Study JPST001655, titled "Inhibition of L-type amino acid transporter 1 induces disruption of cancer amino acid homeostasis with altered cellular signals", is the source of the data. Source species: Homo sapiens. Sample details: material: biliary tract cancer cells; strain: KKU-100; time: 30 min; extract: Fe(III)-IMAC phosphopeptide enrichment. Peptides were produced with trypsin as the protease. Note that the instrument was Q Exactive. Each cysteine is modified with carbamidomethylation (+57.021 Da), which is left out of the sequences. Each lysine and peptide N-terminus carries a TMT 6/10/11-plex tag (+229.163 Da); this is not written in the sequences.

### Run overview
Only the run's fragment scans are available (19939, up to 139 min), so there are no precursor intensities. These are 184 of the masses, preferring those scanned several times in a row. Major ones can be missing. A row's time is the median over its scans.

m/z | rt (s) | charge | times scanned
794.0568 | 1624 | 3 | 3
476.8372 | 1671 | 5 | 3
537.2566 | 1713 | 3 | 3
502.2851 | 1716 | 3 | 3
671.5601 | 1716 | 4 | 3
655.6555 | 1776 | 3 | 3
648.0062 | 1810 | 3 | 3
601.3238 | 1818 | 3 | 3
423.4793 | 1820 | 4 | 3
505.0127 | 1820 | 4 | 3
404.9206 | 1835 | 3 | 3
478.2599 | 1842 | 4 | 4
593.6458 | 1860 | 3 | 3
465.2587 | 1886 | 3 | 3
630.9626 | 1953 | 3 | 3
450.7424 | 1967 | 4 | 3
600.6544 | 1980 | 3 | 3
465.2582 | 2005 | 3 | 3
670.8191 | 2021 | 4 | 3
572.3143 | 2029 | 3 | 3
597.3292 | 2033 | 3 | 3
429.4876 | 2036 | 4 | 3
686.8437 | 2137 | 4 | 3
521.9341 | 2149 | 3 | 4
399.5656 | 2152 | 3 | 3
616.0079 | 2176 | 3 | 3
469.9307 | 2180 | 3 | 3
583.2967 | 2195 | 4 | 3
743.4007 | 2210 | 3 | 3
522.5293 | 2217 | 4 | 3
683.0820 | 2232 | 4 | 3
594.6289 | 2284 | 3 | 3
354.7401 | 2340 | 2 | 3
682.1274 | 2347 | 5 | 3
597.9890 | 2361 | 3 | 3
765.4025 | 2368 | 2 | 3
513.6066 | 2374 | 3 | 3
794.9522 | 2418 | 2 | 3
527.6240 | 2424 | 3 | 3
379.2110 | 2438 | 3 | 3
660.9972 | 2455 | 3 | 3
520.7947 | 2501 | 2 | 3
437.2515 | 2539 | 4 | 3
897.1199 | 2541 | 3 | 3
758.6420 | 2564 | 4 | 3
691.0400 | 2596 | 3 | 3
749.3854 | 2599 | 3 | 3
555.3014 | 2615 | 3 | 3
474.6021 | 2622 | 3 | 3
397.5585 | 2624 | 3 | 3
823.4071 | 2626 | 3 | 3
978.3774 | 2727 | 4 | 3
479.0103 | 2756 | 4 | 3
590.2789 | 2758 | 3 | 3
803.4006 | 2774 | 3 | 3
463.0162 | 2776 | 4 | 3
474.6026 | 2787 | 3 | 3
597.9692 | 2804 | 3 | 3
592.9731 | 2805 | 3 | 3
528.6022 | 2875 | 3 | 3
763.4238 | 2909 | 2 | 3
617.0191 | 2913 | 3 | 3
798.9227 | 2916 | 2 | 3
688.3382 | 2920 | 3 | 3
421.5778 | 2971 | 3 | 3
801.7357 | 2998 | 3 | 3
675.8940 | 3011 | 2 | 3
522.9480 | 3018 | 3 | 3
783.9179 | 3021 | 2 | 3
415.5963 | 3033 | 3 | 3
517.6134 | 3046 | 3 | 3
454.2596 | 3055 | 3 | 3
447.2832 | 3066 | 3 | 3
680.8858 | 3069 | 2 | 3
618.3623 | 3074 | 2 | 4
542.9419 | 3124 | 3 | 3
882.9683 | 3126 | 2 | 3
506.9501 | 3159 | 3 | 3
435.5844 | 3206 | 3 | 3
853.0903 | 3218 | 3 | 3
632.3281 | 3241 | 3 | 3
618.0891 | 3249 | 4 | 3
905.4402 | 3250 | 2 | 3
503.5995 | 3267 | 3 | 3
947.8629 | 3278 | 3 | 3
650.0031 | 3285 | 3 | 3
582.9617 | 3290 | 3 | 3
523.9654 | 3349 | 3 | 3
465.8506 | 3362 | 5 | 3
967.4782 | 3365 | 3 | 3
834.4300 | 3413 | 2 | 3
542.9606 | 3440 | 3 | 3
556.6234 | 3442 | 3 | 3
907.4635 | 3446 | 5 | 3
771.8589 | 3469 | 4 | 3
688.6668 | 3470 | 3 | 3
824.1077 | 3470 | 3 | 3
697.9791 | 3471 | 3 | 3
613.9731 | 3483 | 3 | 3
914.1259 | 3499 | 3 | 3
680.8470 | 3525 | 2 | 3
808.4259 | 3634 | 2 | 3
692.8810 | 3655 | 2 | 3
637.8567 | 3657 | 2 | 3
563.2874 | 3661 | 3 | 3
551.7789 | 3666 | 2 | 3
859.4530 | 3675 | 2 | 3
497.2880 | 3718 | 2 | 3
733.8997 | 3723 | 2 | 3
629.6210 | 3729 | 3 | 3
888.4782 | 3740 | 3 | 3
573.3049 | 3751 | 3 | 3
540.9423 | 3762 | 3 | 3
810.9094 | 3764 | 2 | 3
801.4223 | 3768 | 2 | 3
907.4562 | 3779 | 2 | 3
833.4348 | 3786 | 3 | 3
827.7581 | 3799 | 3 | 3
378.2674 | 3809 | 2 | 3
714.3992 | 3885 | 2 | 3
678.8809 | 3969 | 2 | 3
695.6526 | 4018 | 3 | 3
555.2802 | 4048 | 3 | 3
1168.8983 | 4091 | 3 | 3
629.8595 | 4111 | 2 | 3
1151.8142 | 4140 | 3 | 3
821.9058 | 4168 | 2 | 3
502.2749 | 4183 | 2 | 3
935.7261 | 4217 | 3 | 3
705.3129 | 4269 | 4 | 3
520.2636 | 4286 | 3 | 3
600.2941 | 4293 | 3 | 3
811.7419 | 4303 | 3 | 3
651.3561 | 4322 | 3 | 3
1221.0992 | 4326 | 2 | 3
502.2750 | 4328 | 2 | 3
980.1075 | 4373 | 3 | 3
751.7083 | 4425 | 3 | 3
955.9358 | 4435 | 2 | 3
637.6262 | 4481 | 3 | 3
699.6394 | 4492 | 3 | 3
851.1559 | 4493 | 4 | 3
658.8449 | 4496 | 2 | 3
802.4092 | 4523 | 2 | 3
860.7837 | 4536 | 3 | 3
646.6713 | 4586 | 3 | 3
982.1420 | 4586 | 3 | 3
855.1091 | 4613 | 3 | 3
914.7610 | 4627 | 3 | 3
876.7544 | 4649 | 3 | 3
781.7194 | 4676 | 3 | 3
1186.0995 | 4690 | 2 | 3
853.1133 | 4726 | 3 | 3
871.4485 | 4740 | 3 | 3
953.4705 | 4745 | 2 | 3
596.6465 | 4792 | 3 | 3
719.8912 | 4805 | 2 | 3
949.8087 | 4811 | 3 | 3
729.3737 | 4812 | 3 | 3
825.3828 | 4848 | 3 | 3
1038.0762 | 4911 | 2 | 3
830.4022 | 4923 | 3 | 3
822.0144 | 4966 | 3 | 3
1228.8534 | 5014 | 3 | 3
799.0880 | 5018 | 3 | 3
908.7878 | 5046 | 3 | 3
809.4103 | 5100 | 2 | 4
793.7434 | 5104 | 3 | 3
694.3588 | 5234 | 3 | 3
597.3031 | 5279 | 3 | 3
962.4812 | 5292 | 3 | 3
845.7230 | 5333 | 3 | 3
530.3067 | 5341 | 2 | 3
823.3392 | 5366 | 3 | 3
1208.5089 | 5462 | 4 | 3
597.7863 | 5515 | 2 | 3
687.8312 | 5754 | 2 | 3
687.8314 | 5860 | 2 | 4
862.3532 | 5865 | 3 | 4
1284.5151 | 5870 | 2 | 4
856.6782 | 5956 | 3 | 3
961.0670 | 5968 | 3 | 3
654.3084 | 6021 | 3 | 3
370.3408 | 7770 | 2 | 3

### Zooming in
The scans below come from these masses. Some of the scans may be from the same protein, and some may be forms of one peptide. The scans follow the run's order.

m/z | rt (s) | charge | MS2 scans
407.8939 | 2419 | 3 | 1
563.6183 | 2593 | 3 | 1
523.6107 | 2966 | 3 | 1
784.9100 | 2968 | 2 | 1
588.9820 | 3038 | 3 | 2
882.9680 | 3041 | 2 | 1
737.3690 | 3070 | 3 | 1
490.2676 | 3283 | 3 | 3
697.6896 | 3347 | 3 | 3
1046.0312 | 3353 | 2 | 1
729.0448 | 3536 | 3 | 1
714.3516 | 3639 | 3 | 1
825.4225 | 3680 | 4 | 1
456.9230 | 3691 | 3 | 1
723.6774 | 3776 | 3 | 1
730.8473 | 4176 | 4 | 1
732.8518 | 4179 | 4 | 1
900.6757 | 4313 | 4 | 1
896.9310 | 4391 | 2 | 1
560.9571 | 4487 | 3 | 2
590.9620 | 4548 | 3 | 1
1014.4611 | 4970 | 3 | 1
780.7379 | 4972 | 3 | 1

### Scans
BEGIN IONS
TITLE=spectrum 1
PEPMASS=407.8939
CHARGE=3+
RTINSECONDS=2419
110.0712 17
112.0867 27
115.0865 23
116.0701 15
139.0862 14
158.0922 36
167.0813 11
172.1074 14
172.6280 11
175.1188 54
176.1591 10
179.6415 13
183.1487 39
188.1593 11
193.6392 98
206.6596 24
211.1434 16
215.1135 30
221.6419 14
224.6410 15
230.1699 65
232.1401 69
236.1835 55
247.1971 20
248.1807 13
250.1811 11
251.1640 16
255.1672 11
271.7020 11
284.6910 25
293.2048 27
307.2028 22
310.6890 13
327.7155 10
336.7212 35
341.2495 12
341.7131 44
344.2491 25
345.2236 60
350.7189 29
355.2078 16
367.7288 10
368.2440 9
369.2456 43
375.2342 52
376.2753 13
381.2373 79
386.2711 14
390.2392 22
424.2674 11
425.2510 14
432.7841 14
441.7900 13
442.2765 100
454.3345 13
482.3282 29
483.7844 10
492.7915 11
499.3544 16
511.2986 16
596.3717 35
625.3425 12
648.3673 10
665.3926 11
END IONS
Assigned peaks: y1 +R 175.1188, y2 +G 232.1401, y3 +I 345.2236, y4 +P 442.2765, y4 2+ 221.6419, b1 +R 386.2711, b1 2+ 193.6392, b2 +L 499.3544, b2 2+ 250.1811, b3 2+ +N 307.2028, y1-NH3 158.0922, y2-NH3 215.1135, y4-H2O 424.2674, y4-NH3 425.2510, y5-H3PO4 511.2986, y6-H3PO4 625.3425, b2-NH3 482.3282, b3-NH3 596.3717, b4-H3PO4 2+ 341.7131, b5-H3PO4 2+ 390.2392, p-H3PO4 3+ 375.2342, internal PI-CO 183.1487, internal PI 211.1434, imm R-NH3 112.0867, intact tag 230.1699
Candidate: RLNS(ph)PIGR
Certainty: 99%
Source protein: DNA-directed RNA polymerase II subunit RPB2 (POLR2B, P30876)

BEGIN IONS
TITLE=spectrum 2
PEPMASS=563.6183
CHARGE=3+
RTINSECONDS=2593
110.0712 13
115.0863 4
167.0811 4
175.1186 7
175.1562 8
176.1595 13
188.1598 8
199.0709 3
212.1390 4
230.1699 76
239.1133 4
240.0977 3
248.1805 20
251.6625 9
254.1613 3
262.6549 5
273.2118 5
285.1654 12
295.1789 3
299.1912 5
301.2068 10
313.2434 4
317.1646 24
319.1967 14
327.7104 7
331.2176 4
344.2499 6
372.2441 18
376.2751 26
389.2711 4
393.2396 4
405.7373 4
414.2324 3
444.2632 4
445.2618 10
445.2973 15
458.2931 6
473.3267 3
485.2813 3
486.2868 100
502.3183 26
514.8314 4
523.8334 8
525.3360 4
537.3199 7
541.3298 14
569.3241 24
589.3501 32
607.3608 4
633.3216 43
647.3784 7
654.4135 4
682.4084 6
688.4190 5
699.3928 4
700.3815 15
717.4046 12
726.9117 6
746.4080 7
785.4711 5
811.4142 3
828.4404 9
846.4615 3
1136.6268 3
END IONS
Assigned peaks: y1 +K 376.2751, b1 +A 301.2068, b2 +A 372.2441, b3 +N 486.2868, b4 +M(ox) 633.3216, b5 +L 746.4080, y2-H3PO4 445.2973, y3-H3PO4 502.3183, y3-H3PO4 2+ 251.6625, y4-H3PO4 589.3501, y4-H3PO4 2+ 295.1789, y5-H3PO4 717.4046, b4-CH4SO 569.3241, b5-CH4SO 682.4084, a1 273.2118, a2 344.2499, a3 458.2931, intact tag 230.1699
Candidate: AANM(ox)LQQSGS(ph)K
Certainty: 99%
Source protein: ATP-dependent DNA helicase Q1 (RECQL, P46063)

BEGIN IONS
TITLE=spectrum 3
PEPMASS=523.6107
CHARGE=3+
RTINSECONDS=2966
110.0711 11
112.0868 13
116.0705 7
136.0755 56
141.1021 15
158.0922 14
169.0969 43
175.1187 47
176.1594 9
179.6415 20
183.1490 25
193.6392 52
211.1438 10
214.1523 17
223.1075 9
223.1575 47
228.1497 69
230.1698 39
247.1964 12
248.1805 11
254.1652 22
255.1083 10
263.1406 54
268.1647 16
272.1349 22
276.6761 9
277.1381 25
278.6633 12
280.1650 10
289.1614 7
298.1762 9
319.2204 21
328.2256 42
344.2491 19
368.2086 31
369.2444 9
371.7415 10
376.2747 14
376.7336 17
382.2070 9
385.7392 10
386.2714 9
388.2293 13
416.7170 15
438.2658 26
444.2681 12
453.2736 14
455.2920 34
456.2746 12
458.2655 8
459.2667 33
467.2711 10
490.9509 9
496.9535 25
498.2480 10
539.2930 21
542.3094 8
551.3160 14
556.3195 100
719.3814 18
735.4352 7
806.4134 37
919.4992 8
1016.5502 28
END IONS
Assigned peaks: y1 +R 175.1187, y2 +N 289.1614, y3 +V 388.2293, y4 +A 459.2667, y5 +P 556.3195, y5 2+ 278.6633, y6 +Y 719.3814, y7 +S 806.4134, y8 +L 919.4992, y9 +P 1016.5502, b1 +R 386.2714, b1 2+ 193.6392, b2 2+ +S(ph) 277.1381, b4 2+ +PL 382.2070, y1-NH3 158.0922, y2-NH3 272.1349, y5-NH3 539.2930, b2-H3PO4 455.2920, b2-H3PO4 2+ 228.1497, b3-H3PO4 2+ 276.6761, b5-H3PO4 2+ 376.7336, b5-H2O 2+ 416.7170, b6-H3PO4 2+ 458.2655, b6-H2O 2+ 498.2480, b8-H3PO4 2+ 542.3094, p-H3PO4 3+ 490.9509, internal PA-CO 141.1021, internal PA 169.0969, internal PL-CO 183.1490, internal PL 211.1438, internal PAV 268.1647, internal PLS-H2O 280.1650, internal PLS 298.1762, imm R-NH3 112.0868, imm Y 136.0755, intact tag 230.1698
Candidate: RS(ph)PLSYPAVNR
Certainty: 99%
Source protein: Dedicator of cytokinesis protein 4 (DOCK4, Q8N1I0)

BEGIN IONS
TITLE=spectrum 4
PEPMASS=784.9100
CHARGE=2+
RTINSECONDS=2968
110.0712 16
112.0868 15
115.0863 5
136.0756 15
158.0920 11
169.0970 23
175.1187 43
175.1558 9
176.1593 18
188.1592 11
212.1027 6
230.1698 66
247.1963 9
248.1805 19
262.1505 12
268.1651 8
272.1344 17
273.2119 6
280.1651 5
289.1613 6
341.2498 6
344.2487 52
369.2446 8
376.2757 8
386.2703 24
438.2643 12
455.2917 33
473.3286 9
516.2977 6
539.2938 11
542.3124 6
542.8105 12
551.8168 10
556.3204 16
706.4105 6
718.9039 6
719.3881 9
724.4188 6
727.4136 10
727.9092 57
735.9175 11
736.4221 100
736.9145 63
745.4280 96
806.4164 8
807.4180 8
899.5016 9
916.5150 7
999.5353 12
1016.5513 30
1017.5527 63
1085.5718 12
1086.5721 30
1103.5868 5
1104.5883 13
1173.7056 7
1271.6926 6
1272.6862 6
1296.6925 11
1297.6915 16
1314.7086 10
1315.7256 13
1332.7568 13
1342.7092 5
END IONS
Same neutral mass as scan 3, in a different charge state and at about the same time. Shared peaks include that scan's b1, y1, y2, y5, y6, y7 and y9.
Assigned peaks: y1 +R 175.1187, y2 +N 289.1613, y5 +PAV 556.3204, y6 +Y 719.3881, y7 +S 806.4164, y9 +PL 1016.5513, b1 +R 386.2703, y1-NH3 158.0920, y2-NH3 272.1344, y5-NH3 539.2938, y10-H3PO4 1085.5718, b2-H3PO4 455.2917, b8-H3PO4 2+ 542.3124, p-H3PO4 2+ 735.9175, internal PAV 268.1651, imm R-NH3 112.0868, imm Y 136.0756, intact tag 230.1698, y7 isotope 807.4180
Candidate: RS(ph)PLSYPAVNR
Certainty: 99%
Source protein: Dedicator of cytokinesis protein 4 (DOCK4, Q8N1I0)

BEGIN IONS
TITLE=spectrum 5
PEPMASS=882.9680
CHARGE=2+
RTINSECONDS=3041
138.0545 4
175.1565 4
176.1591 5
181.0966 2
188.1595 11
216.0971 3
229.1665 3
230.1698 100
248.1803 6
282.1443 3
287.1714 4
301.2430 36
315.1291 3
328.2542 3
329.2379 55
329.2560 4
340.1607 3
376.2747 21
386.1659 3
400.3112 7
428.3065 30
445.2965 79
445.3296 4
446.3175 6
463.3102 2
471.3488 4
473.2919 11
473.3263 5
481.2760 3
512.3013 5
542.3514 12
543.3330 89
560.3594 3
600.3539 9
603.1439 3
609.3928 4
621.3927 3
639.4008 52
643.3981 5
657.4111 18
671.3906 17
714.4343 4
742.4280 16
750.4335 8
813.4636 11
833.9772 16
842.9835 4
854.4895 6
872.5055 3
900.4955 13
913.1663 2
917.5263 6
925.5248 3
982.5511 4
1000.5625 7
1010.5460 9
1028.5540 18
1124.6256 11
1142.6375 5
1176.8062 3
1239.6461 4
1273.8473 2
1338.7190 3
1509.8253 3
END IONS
Assigned peaks: y1 +K 376.2747, y2 +S 463.3102, y3 +P 560.3594, y4 +P 657.4111, b1 +V 329.2379, b2 +V 428.3065, b3 +N(deam) 543.3330, b4 +G 600.3539, b5 +A 671.3906, b6 +A 742.4280, b7 +A 813.4636, y2-H2O 445.2965, y3-H2O 542.3514, y4-H2O 639.4008, y6-H3PO4 854.4895, y7-H3PO4 925.5248, y10-H3PO4 1124.6256, y11-H3PO4 1239.6461, y12-H3PO4 1338.7190, b9-H3PO4 1010.5460, a1 301.2430, a2 400.3112, a5 643.3981, a6 714.4343, p-H3PO4 2+ 833.9772, internal PPS 282.1443, internal N(deam)GAA 315.1291, intact tag 230.1698
Candidate: VVN(deam)GAAAS(ph)QPPSK
Certainty: 90%
Source protein: Splicing factor 3B subunit 1 (SF3B1, O75533)

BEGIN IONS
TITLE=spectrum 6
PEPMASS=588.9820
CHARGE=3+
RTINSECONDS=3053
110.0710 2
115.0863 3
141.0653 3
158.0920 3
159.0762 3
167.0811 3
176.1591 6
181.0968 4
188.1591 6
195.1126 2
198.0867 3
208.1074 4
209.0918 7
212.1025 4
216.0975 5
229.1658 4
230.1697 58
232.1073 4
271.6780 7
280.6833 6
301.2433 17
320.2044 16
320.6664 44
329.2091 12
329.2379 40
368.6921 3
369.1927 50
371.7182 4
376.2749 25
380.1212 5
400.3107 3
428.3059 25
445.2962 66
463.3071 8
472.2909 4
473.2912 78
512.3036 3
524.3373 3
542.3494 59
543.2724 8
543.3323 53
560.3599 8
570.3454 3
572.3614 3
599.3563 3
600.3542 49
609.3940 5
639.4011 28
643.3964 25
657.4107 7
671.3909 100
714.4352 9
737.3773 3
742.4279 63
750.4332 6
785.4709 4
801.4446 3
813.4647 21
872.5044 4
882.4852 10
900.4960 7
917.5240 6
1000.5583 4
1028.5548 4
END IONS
Same neutral mass as scan 5, in a different charge state and at about the same time. Shared peaks include that scan's b4, b5, b6, b7, y1, y2, y3 and y4.
Assigned peaks: y1 +K 376.2749, y2 +S 463.3071, y3 +P 560.3599, y3 2+ 280.6833, y4 +P 657.4107, y4 2+ 329.2091, y5 +Q 785.4709, b1 +V 329.2379, b2 +V 428.3059, b3 +N(deam) 543.3323, b4 +G 600.3542, b5 +A 671.3909, b6 +A 742.4279, b7 +A 813.4647, y2-H2O 445.2962, y3-H2O 542.3494, y3-H2O 2+ 271.6780, y4-H2O 639.4011, y4-H2O 2+ 320.2044, b8-H3PO4 882.4852, a1 301.2433, a2 400.3107, a4 572.3614, a5 643.3964, a6 714.4352, internal PP 195.1126, intact tag 230.1697
Candidate: VVN(deam)GAAAS(ph)QPPSK
Certainty: 75%
Source protein: Splicing factor 3B subunit 1 (SF3B1, O75533), if the peptide is right

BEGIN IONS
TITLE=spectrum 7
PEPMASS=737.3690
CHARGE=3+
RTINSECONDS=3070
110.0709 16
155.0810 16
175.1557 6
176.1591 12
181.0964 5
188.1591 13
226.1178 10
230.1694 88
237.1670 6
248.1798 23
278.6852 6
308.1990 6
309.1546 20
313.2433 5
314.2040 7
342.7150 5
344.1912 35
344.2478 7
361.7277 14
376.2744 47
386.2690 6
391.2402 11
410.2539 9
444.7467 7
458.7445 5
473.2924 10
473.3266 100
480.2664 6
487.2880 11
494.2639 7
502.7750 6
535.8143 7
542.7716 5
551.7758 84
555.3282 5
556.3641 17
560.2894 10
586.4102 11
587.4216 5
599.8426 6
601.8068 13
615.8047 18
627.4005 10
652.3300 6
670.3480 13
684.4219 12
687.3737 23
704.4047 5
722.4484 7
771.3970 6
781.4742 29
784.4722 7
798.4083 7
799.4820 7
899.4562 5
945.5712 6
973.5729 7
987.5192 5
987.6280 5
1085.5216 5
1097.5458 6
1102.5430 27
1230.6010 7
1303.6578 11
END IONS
Assigned peaks: y1 +K 376.2744, y2 +P 473.3266, y2 2+ 237.1670, b1 +R 386.2690, b3 +WD 687.3737, b3 2+ 344.1912, b5 2+ +QT 458.7445, b6 +A 987.5192, b6 2+ 494.2639, b7 +D 1102.5430, b7 2+ 551.7758, b8 +Q 1230.6010, b8 2+ 615.8047, y3-H3PO4 556.3641, y3-H3PO4 2+ 278.6852, y4-H3PO4 627.4005, y4-H3PO4 2+ 314.2040, y5-H3PO4 684.4219, y5-H3PO4 2+ 342.7150, y6-H3PO4 781.4742, y6-H3PO4 2+ 391.2402, b3-NH3 670.3480, b4-NH3 798.4083, b5-NH3 899.4562, b7-NH3 1085.5216, b7-H2O 2+ 542.7716, internal PG 155.0810, internal PGA 226.1178, intact tag 230.1694
Candidate: RWDQTADQTPGAT(ph)PK
Certainty: 99%
Source protein: Splicing factor 3B subunit 1 (SF3B1, O75533)

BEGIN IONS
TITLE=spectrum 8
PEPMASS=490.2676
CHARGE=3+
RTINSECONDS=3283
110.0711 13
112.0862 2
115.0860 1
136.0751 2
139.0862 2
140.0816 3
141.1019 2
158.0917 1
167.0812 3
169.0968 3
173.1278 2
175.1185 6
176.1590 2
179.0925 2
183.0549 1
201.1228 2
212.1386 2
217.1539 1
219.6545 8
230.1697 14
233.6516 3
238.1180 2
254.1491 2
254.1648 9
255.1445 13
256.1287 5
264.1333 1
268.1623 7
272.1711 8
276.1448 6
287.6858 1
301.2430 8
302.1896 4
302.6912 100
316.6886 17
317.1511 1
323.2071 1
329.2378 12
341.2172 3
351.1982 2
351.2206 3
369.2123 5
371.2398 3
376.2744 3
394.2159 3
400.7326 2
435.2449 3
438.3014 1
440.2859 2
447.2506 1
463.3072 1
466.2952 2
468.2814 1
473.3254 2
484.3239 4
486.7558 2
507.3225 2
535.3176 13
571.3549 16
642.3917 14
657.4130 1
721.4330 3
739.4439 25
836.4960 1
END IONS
Assigned peaks: y1 +R 175.1185, y2 +P 272.1711, y3 +V 371.2398, y4 +L 484.3239, y5 +S 571.3549, y6 +A 642.3917, y7 +P 739.4439, y8 +P 836.4960, b1 +V 329.2378, b2 +H 466.2952, b2 2+ 233.6516, b3 2+ +S(ph) 317.1511, y1-NH3 158.0917, y2-NH3 255.1445, y7-H2O 721.4330, b3-H3PO4 535.3176, b3-H3PO4 2+ 268.1623, b4-H3PO4 2+ 316.6886, b6-H3PO4 2+ 400.7326, a1 301.2430, a2 438.3014, internal PA-CO 141.1019, internal PA 169.0968, internal SL-CO 173.1278, internal SL 201.1228, internal PAS-H2O 238.1180, internal PAS 256.1287, internal PASL 369.2123, internal PASLV 468.2814, imm H 110.0711, imm R-NH3 112.0862, intact tag 230.1697
Candidate: VHS(ph)PPASLVPR
Certainty: 99%
Source protein: Mini-chromosome maintenance complex-binding protein (MCMBP, Q9BTE3)

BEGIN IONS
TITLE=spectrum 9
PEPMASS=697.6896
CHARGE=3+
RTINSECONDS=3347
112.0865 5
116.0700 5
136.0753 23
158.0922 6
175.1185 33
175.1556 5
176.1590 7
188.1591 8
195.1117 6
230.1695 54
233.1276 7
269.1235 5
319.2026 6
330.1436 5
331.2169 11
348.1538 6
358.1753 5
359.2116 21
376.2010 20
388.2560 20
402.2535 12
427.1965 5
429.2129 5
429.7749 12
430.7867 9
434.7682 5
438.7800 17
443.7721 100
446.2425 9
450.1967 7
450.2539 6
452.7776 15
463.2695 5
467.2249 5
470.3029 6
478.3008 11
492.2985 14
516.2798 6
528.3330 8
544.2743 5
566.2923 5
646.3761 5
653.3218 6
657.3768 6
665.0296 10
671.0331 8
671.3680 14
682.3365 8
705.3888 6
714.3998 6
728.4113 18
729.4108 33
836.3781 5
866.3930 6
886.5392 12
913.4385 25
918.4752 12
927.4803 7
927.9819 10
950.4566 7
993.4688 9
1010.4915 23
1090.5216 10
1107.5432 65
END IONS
Assigned peaks: y1 +R 175.1185, y3 +YE 467.2249, y4 +V 566.2923, y5 +S 653.3218, y7 +PY 913.4385, y8 +P 1010.4915, y9 +P 1107.5432, b1 +E 359.2116, b2 +S 446.2425, b3 2+ +K 402.2535, y1-NH3 158.0922, y3-NH3 450.1967, y8-NH3 993.4688, y9-NH3 1090.5216, b4-H3PO4 886.5392, b4-H3PO4 2+ 443.7721, b5-H3PO4 2+ 492.2985, b9-H3PO4 2+ 714.3998, b12-NH3 2+ 950.4566, a1 331.2169, p-H3PO4 3+ 665.0296, internal PP 195.1117, internal PYS-H2O 330.1436, internal PYS 348.1538, internal PPY 358.1753, internal PPYSV 544.2743, imm R-NH3 112.0865, imm Y 136.0753, intact tag 230.1695
Candidate: ESKT(ph)PPPYSVYER
Certainty: 99%
Source protein: Dedicator of cytokinesis protein 4 (DOCK4, Q8N1I0)

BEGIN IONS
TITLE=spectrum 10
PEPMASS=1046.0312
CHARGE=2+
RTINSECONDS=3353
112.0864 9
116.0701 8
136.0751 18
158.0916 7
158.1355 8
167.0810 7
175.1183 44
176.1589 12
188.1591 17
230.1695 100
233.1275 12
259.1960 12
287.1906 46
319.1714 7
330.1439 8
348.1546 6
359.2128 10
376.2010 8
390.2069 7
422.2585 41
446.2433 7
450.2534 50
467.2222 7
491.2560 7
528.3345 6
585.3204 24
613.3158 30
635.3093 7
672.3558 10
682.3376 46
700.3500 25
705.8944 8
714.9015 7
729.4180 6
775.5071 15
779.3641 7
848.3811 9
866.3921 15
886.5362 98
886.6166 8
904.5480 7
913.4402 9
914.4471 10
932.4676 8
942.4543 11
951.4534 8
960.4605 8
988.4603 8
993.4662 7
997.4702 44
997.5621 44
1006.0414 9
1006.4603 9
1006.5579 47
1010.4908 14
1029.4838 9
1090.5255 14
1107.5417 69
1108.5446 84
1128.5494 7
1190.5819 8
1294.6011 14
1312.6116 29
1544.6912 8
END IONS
The same neutral mass as scan 9, at another charge and at about the same time. Shared peaks include scan 9's b1, b2, y1, y3, y7, y8 and y9.
Assigned peaks: y1 +R 175.1183, y3 +YE 467.2222, y7 913.4402, y8 +P 1010.4908, y9 +P 1107.5417, b1 +E 359.2128, b2 +S 446.2433, y1-NH3 158.0916, y5-H2O 635.3093, y8-NH3 993.4662, y9-NH3 1090.5255, y10-H3PO4 1190.5819, b4-H3PO4 886.5362, a3 775.5071, internal PYS-H2O 330.1439, internal PYS 348.1546, imm R-NH3 112.0864, imm Y 136.0751, intact tag 230.1695, y7 isotope 914.4471, y9 isotope 1108.5446
Candidate: ESKT(ph)PPPYSVYER
Certainty: 99%
Source protein: Dedicator of cytokinesis protein 4 (DOCK4, Q8N1I0)

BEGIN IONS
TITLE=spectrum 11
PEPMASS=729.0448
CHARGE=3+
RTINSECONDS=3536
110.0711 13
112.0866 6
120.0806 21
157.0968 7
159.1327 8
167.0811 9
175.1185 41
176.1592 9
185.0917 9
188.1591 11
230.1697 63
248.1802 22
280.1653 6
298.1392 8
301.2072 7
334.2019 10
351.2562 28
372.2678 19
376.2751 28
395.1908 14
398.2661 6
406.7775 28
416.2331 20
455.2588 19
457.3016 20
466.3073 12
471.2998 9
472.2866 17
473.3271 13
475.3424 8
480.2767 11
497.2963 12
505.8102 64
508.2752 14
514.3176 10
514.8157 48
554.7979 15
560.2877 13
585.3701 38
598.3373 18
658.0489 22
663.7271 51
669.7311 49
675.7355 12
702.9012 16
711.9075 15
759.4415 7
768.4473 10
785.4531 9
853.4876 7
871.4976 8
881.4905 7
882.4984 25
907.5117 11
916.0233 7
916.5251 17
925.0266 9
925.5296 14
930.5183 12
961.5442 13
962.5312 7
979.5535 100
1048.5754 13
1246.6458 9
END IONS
Assigned peaks: y1 +R 175.1185, y4 +PSL 472.2866, y5 +L 585.3701, y7 +AE 785.4531, y8 +P 882.4984, y9 +P 979.5535, b2 2+ +KR 372.2678, y4-NH3 455.2588, y9-H2O 961.5442, y9-NH3 962.5312, y10-H3PO4 1048.5754, b3-H3PO4 2+ 406.7775, b4-H3PO4 2+ 471.2998, b5-H3PO4 2+ 554.7979, internal PAE 298.1392, internal PPAE 395.1908, internal PPAEL 508.2752, imm R-NH3 112.0866, intact tag 230.1697
Candidate: KRS(ph)ES(ph)PPAELPSLR
Certainty: 99%
Source protein: E3 ubiquitin-protein ligase TRIP12 (TRIP12, Q14669)

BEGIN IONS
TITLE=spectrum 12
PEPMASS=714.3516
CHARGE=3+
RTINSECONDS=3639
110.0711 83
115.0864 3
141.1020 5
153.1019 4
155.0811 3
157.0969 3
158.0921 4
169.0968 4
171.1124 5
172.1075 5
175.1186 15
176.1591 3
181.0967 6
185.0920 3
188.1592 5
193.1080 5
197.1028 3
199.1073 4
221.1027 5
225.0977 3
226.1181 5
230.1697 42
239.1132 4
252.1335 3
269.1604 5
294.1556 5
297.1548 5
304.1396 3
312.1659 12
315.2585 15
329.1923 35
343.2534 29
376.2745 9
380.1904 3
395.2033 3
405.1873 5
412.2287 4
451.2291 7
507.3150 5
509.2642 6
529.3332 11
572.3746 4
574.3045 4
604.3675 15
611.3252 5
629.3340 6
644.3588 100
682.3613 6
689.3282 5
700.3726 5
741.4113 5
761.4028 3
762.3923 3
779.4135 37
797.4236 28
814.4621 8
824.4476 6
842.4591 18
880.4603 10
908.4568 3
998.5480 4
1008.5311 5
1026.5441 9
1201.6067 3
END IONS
Assigned peaks: y1 +R 175.1186, y3 +PG 329.1923, y7 629.3340, y8 +A 700.3726, y9 +P 797.4236, b1 +I 343.2534, b2 +W 529.3332, b3 +D 644.3588, b4 +P 741.4113, b5 +T 842.4591, b7 +PS 1026.5441, y1-NH3 158.0921, y3-NH3 312.1659, y4-H2O 412.2287, y7-H2O 611.3252, y8-H2O 682.3613, y9-H2O 779.4135, y10-H3PO4 880.4603, y11-H3PO4 2+ 509.2642, y13-H3PO4 1201.6067, b5-H2O 824.4476, b7-H2O 1008.5311, a1 315.2585, a5 814.4621, a7 998.5480, internal PA-CO 141.1020, internal PG 155.0811, internal PS-CO 157.0969, internal PA 169.0968, internal PT-CO 171.1124, internal PT-H2O 181.0967, internal PS 185.0920, internal SH-CO 197.1028, internal PT 199.1073, internal SH 225.0977, internal PAG 226.1181, internal PAGA 297.1548, imm H 110.0711, intact tag 230.1697
Candidate: IWDPTPSHT(ph)PAGAATPGR
Certainty: 95%
Alternative assignments: IWDPTPSHTPAGAAT(ph)PGR [5%]
The fragments leave the site open.
Source protein: Splicing factor 3B subunit 1 (SF3B1, O75533)

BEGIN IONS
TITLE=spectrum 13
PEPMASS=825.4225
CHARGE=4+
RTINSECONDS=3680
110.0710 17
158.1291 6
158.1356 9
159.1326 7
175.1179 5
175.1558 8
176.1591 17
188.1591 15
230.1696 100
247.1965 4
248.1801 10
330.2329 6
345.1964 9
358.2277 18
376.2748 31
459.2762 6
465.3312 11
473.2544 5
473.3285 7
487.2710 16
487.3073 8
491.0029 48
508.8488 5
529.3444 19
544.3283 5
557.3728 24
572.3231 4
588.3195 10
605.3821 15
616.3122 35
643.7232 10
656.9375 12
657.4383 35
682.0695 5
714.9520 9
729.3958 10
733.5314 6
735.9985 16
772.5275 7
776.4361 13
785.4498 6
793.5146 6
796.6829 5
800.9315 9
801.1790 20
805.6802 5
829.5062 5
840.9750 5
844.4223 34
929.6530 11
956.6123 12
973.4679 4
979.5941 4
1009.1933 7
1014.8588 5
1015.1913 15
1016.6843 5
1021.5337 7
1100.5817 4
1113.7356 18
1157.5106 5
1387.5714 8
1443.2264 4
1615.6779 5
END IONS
Assigned peaks: none
Candidate: unassigned

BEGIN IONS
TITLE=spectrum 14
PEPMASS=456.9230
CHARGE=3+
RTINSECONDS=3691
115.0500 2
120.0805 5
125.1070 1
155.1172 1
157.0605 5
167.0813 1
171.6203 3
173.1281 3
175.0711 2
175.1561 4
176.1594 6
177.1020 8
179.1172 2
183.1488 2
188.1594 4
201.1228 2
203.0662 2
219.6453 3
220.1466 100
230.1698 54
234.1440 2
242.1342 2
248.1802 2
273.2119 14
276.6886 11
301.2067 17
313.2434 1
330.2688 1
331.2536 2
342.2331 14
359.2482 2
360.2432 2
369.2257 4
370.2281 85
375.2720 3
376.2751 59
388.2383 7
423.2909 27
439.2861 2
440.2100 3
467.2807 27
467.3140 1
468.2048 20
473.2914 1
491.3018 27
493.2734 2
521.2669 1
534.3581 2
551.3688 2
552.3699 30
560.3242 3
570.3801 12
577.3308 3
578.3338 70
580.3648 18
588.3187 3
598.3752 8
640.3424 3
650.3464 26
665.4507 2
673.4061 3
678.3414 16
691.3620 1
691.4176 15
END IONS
Assigned peaks: y1 +K 376.2751, y2 +D 491.3018, y3 +S 578.3338, y4 +L 691.4176, b1 +A 301.2067, b2 +S(ph) 468.2048, b4 +PL 678.3414, y1-NH3 359.2482, y2-H2O 473.2914, y3-H2O 560.3242, y4-H2O 673.4061, b2-H3PO4 370.2281, b3-H3PO4 467.2807, b4-H3PO4 580.3648, a1 273.2119, a2 440.2100, a4 650.3464, internal LS-CO 173.1281, internal SD-CO 175.0711, internal LS 201.1228, internal SD 203.0662, intact tag 230.1698
Candidate: AS(ph)PLLSDK
Certainty: 99%
Source protein: Dedicator of cytokinesis protein 4 (DOCK4, Q8N1I0)

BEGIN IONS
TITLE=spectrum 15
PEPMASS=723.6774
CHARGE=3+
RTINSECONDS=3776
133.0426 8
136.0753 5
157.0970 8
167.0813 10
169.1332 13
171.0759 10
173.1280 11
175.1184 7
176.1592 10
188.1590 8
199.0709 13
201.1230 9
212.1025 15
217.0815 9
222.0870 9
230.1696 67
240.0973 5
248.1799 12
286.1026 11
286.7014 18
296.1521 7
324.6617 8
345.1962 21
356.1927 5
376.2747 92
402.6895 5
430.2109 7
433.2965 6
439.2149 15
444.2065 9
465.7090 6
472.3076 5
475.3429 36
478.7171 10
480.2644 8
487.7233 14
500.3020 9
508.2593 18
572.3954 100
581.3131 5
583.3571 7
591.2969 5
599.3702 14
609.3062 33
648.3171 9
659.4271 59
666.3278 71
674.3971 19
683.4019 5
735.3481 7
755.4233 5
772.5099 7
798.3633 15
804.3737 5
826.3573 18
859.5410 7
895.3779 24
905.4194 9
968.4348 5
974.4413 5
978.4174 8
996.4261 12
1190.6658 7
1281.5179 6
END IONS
Assigned peaks: y1 +K 376.2747, y2 +V 475.3429, y3 +P 572.3954, y3 2+ 286.7014, y4 +S 659.4271, y5 +L 772.5099, y6 +S 859.5410, b1 +D 345.1962, b2 +Y 508.2593, b3 +T 609.3062, b4 +G 666.3278, b5 +C 826.3573, b3-H2O 591.2969, b4-H2O 648.3171, b6-H3PO4 895.3779, b7-H3PO4 996.4261, a2 480.2644, a3 581.3131, a5 798.3633, internal SL-CO 173.1280, internal SE-H2O 199.0709, internal SL 201.1230, internal SE 217.0815, imm C(cam) 133.0426, imm Y 136.0753, intact tag 230.1696
Candidate: DYTGCS(ph)TSESLSPVK
Certainty: 55%
Alternative assignments: DYTGCSTS(ph)ESLSPVK [25%]; DYTGCST(ph)SESLSPVK [15%]
The fragments leave the site open.
Source protein: Myelin protein zero-like protein 1 (MPZL1, O95297)

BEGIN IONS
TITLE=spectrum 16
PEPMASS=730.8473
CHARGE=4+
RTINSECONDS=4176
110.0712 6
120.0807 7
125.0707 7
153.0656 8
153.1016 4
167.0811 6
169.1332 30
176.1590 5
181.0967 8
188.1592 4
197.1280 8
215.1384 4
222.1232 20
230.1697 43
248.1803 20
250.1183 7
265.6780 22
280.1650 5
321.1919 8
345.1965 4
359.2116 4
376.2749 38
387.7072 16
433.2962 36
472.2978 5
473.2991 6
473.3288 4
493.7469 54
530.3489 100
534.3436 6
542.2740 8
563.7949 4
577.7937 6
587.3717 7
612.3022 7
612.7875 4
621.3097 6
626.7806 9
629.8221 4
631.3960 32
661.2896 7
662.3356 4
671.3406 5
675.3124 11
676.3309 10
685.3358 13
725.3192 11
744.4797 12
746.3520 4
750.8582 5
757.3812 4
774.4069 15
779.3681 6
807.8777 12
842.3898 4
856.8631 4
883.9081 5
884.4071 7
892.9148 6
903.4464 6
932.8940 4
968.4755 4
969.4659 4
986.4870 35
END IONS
Assigned peaks: y1 +K 376.2749, y2 +G 433.2962, y3 +P 530.3489, y3 2+ 265.6780, y4 +T 631.3960, y5 +L 744.4797, b2 +SR 473.2991, b4 +WD 774.4069, b4 2+ 387.7072, b5 +E 903.4464, b8 2+ +T(ph)PA 626.7806, b13 2+ 856.8631, b3-H2O 2+ 321.1919, b4-NH3 757.3812, b6-H3PO4 986.4870, b6-H3PO4 2+ 493.7469, b7-H3PO4 2+ 542.2740, b8-H3PO4 2+ 577.7937, b9-H3PO4 2+ 621.3097, b9-H2O 2+ 661.2896, b10-H3PO4 2+ 685.3358, b10-H2O 2+ 725.3192, b11-H3PO4 2+ 750.8582, b12-H3PO4 2+ 779.3681, b13-H3PO4 2+ 807.8777, internal PV-CO 169.1332, internal PV 197.1280, internal LT 215.1384, intact tag 230.1697
Candidate: SRWDET(ph)PASQMGGST(ph)PVLTPGK
Certainty: 85%
Alternative assignments: SRWDET(ph)PASQMGGS(ph)TPVLTPGK [15%]
The fragments leave the site open.
Source protein: Splicing factor 3B subunit 1 (SF3B1, O75533)

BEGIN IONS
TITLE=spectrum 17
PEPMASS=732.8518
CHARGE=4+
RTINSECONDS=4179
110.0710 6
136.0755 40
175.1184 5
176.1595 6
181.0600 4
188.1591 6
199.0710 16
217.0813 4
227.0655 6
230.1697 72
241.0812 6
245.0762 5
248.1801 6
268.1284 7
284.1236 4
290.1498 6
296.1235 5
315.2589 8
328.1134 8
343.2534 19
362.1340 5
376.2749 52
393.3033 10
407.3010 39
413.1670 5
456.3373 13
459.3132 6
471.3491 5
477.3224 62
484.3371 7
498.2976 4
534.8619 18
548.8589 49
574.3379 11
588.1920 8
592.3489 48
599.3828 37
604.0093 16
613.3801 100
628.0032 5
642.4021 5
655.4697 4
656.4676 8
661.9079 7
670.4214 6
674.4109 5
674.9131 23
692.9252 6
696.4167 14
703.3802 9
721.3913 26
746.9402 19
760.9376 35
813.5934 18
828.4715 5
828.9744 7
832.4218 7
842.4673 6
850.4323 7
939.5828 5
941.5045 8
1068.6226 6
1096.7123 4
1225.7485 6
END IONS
Assigned peaks: y1 +K 376.2749, y2 +T 477.3224, y3 +D 592.3489, y4 +E 721.3913, y5 +E 850.4323, b1 +L 343.2534, b2 +L 456.3373, b3 +K 813.5934, b3 2+ 407.3010, b5 2+ +PG 484.3371, b6 +E 1096.7123, b6 2+ 548.8589, b7 +E 1225.7485, b7 2+ 613.3801, b8 2+ +P 661.9079, y2-H2O 459.3132, y3-H2O 574.3379, y4-H2O 703.3802, y5-H2O 832.4218, b9-H3PO4 2+ 696.4167, b10-H3PO4 2+ 760.9376, b11-H3PO4 2+ 842.4673, a1 315.2589, internal DT-H2O 199.0710, internal DT 217.0813, internal DE-H2O 227.0655, internal DE 245.0762, internal PGE 284.1236, internal PGEE 413.1670, internal LK 471.3491, imm Y 136.0755, intact tag 230.1697
Candidate: LLKPGEEPS(ph)EYT(ph)DEEDTK with an M+1 precursor
Certainty: 80%
Alternative assignments: LLKPGEEPS(ph)EY(ph)TDEEDTK with an M+1 precursor [20%]
The fragments leave the site open.
Source protein: Membrane-associated progesterone receptor component 2 (PGRMC2, O15173)

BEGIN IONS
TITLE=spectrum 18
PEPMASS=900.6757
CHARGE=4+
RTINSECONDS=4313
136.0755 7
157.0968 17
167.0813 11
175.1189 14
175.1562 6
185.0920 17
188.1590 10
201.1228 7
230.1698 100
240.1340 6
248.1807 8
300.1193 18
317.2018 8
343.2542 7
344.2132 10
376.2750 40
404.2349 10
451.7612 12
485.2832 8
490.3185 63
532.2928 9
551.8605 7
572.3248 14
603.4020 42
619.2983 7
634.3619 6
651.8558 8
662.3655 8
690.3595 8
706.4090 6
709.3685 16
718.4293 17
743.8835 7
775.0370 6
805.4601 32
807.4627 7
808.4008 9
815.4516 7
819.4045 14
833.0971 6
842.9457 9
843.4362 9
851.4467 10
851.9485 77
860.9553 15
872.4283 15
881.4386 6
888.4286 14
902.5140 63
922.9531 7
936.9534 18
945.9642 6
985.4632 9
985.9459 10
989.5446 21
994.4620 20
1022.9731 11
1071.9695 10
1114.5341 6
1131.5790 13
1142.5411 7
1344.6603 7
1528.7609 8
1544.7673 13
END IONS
Assigned peaks: y1 +K 376.2750, y2 +N 490.3185, y3 +L 603.4020, y4 +D 718.4293, y5 +S 805.4601, y6 +P 902.5140, y6 2+ 451.7612, y7 +S 989.5446, b1 +S 317.2018, b2 +S 404.2349, b3 +Q 532.2928, b5 +GT 690.3595, b6 +E 819.4045, b7-H3PO4 888.4286, b9-H3PO4 2+ 651.8558, b10-H3PO4 2+ 709.3685, b13-H3PO4 2+ 881.4386, b14-H3PO4 2+ 945.9642, b14-H2O 2+ 985.9459, b16-NH3 2+ 1071.9695, a5 662.3655, internal SP-CO 157.0968, internal SP-H2O 167.0813, internal SP 185.0920, internal LS 201.1228, internal PSD 300.1193, intact tag 230.1698
Candidate: SSQGTES(ph)GKDSEQENGLGS(ph)LSPSDLNK with an M+1 precursor
Certainty: 65%
Alternative assignments: SSQGTES(ph)GKDS(ph)EQEN(deam)GLGSLSPSDLNK [20%]; SSQGTES(ph)GKDS(ph)EQENGLGSLSPSDLNK with an M+1 precursor [10%]; SSQGTES(ph)GKDSEQENGLGSLS(ph)PSDLNK with an M+1 precursor [5%]
Source protein: Telomerase-binding protein EST1A (SMG6, Q86US8)

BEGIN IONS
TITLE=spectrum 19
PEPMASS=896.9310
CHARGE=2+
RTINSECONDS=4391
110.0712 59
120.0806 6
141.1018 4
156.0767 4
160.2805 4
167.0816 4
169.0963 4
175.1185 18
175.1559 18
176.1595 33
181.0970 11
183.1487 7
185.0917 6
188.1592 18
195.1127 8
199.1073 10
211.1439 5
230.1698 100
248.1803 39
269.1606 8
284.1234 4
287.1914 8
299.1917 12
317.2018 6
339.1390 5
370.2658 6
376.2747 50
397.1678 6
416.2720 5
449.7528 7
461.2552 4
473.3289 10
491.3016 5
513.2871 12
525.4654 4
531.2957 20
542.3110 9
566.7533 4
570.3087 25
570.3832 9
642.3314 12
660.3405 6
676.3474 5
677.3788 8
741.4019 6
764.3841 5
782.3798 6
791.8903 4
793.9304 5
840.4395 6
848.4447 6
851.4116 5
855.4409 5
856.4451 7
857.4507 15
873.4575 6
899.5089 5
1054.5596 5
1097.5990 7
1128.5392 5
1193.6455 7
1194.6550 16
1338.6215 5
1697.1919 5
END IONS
Assigned peaks: y1 +K 376.2747, y2 +D 491.3016, y3 +W 677.3788, y4 +Y 840.4395, b1 +S(ph) 397.1678, b3-H3PO4 513.2871, b4-H3PO4 642.3314, b5-H3PO4 741.4019, b6-H3PO4 855.4409, intact tag 230.1698
Candidate: S(ph)VDEVNYWDK
Certainty: 50%
Alternative assignments: SVDEVNY(ph)WDK [35%]
The fragments leave the site open.
Source protein: 2-oxoisovalerate dehydrogenase subunit alpha, mitochondrial (BCKDHA, P12694)

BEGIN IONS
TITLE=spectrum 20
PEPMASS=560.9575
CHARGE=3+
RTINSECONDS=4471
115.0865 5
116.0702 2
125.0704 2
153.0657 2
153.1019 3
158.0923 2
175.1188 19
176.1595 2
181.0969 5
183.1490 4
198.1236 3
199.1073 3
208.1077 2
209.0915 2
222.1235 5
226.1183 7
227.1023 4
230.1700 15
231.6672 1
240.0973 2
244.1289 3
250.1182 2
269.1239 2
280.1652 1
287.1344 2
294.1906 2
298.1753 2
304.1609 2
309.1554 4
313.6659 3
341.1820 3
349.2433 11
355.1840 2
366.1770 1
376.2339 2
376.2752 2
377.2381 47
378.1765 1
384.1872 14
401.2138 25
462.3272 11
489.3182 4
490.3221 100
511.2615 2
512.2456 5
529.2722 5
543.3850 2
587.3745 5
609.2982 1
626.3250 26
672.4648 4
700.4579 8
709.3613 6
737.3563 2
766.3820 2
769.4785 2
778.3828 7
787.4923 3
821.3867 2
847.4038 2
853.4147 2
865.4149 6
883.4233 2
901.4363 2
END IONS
Assigned peaks: y1 +R 175.1188, y2 +E 304.1609, y3 +P 401.2138, y4 +Q 529.2722, y5 +P 626.3250, y5 2+ 313.6659, b1 +F 377.2381, b2 +L 490.3221, b3 +P 587.3745, b4 +I 700.4579, b5 +S 787.4923, y1-NH3 158.0923, y2-NH3 287.1344, y3-NH3 384.1872, y4-H2O 511.2615, y4-NH3 512.2456, y5-NH3 609.2982, y6-H3PO4 709.3613, y6-H3PO4 2+ 355.1840, y8-H3PO4 883.4233, b5-H2O 769.4785, a1 349.2433, a2 462.3272, a4 672.4648, internal PQ-CO 198.1236, internal PE-CO 199.1073, internal PE-H2O 209.0915, internal PQ 226.1183, internal PE 227.1023, internal PIS-H2O 280.1652, internal PIS 298.1753, intact tag 230.1700
Candidate: FLPISST(ph)PQPER
Certainty: 95%
Source protein: Protein spire homolog 1 (SPIRE1, Q08AE8)

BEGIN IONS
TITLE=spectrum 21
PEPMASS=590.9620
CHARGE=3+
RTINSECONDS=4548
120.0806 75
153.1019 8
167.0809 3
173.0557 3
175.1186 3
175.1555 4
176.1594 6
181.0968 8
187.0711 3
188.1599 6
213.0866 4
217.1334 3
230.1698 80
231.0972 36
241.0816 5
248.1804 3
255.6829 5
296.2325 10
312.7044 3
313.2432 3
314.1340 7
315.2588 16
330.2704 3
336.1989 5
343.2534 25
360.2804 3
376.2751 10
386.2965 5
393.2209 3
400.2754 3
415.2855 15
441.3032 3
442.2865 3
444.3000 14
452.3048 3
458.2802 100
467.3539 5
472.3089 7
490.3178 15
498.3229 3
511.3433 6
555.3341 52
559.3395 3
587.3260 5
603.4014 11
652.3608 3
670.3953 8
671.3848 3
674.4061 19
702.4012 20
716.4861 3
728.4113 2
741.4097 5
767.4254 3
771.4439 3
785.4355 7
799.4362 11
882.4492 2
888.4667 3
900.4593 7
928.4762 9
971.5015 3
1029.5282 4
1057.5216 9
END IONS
Assigned peaks: y2 +PD 231.0972, b1 +L 343.2534, b2 +D 458.2802, b3 +P 555.3341, b4 +F 702.4012, b6 +AD 888.4667, y2-H2O 213.0866, y3-H3PO4 314.1340, y4-H3PO4 671.3848, y4-H3PO4 2+ 336.1989, y5-H3PO4 728.4113, y6-H3PO4 785.4355, y6-H3PO4 2+ 393.2209, y7-H3PO4 900.4593, y8-H3PO4 971.5015, a1 315.2588, a4 674.4061, internal DG 173.0557, internal AD 187.0711, internal GK 415.2855, internal GGK 472.3089, imm F 120.0806, intact tag 230.1698
Candidate: LDPFADGGKT(ph)PD
Certainty: 99%
Source protein: Splicing factor 3B subunit 1 (SF3B1, O75533)

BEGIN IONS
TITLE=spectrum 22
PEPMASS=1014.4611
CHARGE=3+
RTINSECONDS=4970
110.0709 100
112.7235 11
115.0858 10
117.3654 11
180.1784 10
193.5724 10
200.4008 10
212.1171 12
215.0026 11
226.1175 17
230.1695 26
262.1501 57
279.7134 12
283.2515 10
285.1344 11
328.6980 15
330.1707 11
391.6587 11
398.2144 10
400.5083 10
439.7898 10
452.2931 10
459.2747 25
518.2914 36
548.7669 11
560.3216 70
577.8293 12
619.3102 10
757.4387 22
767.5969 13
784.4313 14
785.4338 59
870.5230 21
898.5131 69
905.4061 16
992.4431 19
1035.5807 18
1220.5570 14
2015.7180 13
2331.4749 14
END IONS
Assigned peaks: y2 +SR 262.1501, y8 905.4061, y9 +S 992.4431, y11 +EV 1220.5570, b2 +TQ 459.2747, b3 +T 560.3216, b5 +PQ 785.4338, b6 +L 898.5131, b7 +H 1035.5807, b7 2+ 518.2914, a5 757.4387, a6 870.5230, internal PQ 226.1175, internal HF 285.1344, internal LHF 398.2144, imm H 110.0709, intact tag 230.1695
Candidate: TQTPQLHFLDT(ph)DDEVSPTSWGDSR
Certainty: 90%
Source protein: Telomerase-binding protein EST1A (SMG6, Q86US8)

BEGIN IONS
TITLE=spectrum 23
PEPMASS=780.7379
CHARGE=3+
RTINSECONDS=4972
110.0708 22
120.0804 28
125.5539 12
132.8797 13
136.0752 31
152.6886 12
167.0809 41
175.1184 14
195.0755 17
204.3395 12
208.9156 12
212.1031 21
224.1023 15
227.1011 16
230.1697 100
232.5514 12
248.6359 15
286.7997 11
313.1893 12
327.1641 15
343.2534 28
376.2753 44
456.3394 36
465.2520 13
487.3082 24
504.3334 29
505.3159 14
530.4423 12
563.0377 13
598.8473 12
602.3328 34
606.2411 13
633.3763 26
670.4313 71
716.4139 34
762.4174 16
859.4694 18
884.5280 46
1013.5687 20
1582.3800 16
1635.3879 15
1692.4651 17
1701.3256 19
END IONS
Assigned peaks: y1 +K 376.2753, y2 +Q 504.3334, y3 +E 633.3763, y4 +E 762.4174, y5 +P 859.4694, b1 +L 343.2534, b2 +L 456.3394, b4 +VD 670.4313, b6 +VD 884.5280, b7 +E 1013.5687, y2-NH3 487.3082, intact tag 230.1697
Candidate: LLVDVDESTLS(ph)PEEQK
Certainty: 75%
Alternative assignments: LLVDVDEST(ph)LSPEEQK [15%]; LLVDVDES(ph)TLSPEEQK [10%]
The fragments leave the site open.
Source protein: Splicing factor 3B subunit 1 (SF3B1, O75533)

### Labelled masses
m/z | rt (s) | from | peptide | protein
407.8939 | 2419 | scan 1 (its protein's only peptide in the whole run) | RLNS(ph)PIGR | POLR2B (rests on one peptide)
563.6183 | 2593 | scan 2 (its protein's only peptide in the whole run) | AANM(ox)LQQSGS(ph)K | RECQL (rests on one peptide)
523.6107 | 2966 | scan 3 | RS(ph)PLSYPAVNR | DOCK4
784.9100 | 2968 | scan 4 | RS(ph)PLSYPAVNR | DOCK4
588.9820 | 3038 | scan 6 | VVN(deam)GAAAS(ph)QPPSK (uncertain) | SF3B1, if the peptide is right
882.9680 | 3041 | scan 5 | VVN(deam)GAAAS(ph)QPPSK | SF3B1
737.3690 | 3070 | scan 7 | RWDQTADQTPGAT(ph)PK | SF3B1
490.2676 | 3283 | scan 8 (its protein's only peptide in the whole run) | VHS(ph)PPASLVPR | MCMBP (rests on one peptide)
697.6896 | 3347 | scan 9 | ESKT(ph)PPPYSVYER | DOCK4
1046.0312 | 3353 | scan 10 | ESKT(ph)PPPYSVYER | DOCK4
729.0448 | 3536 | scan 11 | KRS(ph)ES(ph)PPAELPSLR | TRIP12
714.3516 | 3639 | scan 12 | IWDPTPSHT(ph)PAGAATPGR (site uncertain) | SF3B1
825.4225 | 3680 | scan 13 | unknown | -
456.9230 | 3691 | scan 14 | AS(ph)PLLSDK | DOCK4
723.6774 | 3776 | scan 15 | DYTGCS(ph)TSESLSPVK (site uncertain) | MPZL1
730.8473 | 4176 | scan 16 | SRWDET(ph)PASQMGGST(ph)PVLTPGK (site uncertain) | SF3B1
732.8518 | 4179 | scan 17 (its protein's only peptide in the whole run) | LLKPGEEPS(ph)EYT(ph)DEEDTK with an M+1 precursor (site uncertain) | PGRMC2 (rests on one peptide)
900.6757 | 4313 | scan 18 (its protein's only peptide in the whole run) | SSQGTES(ph)GKDSEQENGLGS(ph)LSPSDLNK with an M+1 precursor (modification uncertain) | SMG6 (rests on one peptide)
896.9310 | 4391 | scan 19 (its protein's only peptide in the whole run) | S(ph)VDEVNYWDK (site uncertain) | BCKDHA (rests on one peptide)
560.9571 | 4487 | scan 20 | FLPISST(ph)PQPER | SPIRE1
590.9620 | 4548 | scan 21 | LDPFADGGKT(ph)PD | SF3B1
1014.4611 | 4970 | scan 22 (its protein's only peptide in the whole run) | TQTPQLHFLDT(ph)DDEVSPTSWGDSR | SMG6 (rests on one peptide)
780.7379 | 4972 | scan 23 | LLVDVDESTLS(ph)PEEQK (site uncertain) | SF3B1

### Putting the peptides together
- Scans 3, 4, 9, 10 and 14: 3 peptides of Dedicator of cytokinesis protein 4 (DOCK4, Q8N1I0). These scans cover residues 1630-1640, 1699-1706 and 1896-1908 of its 1966 residues.
- Scans 5, 7, 12, 16, 21 and 23: 6 peptides of Splicing factor 3B subunit 1 (SF3B1, O75533). These scans cover residues 133-144, 183-195, 199-213, 253-270, 336-357 and 478-493 of its 1304 residues. Scan 6 may belong here too.
- Scans 18 and 22: 2 peptides of Telomerase-binding protein EST1A (SMG6, Q86US8). These scans cover residues 469-492 and 864-890 of its 1419 residues.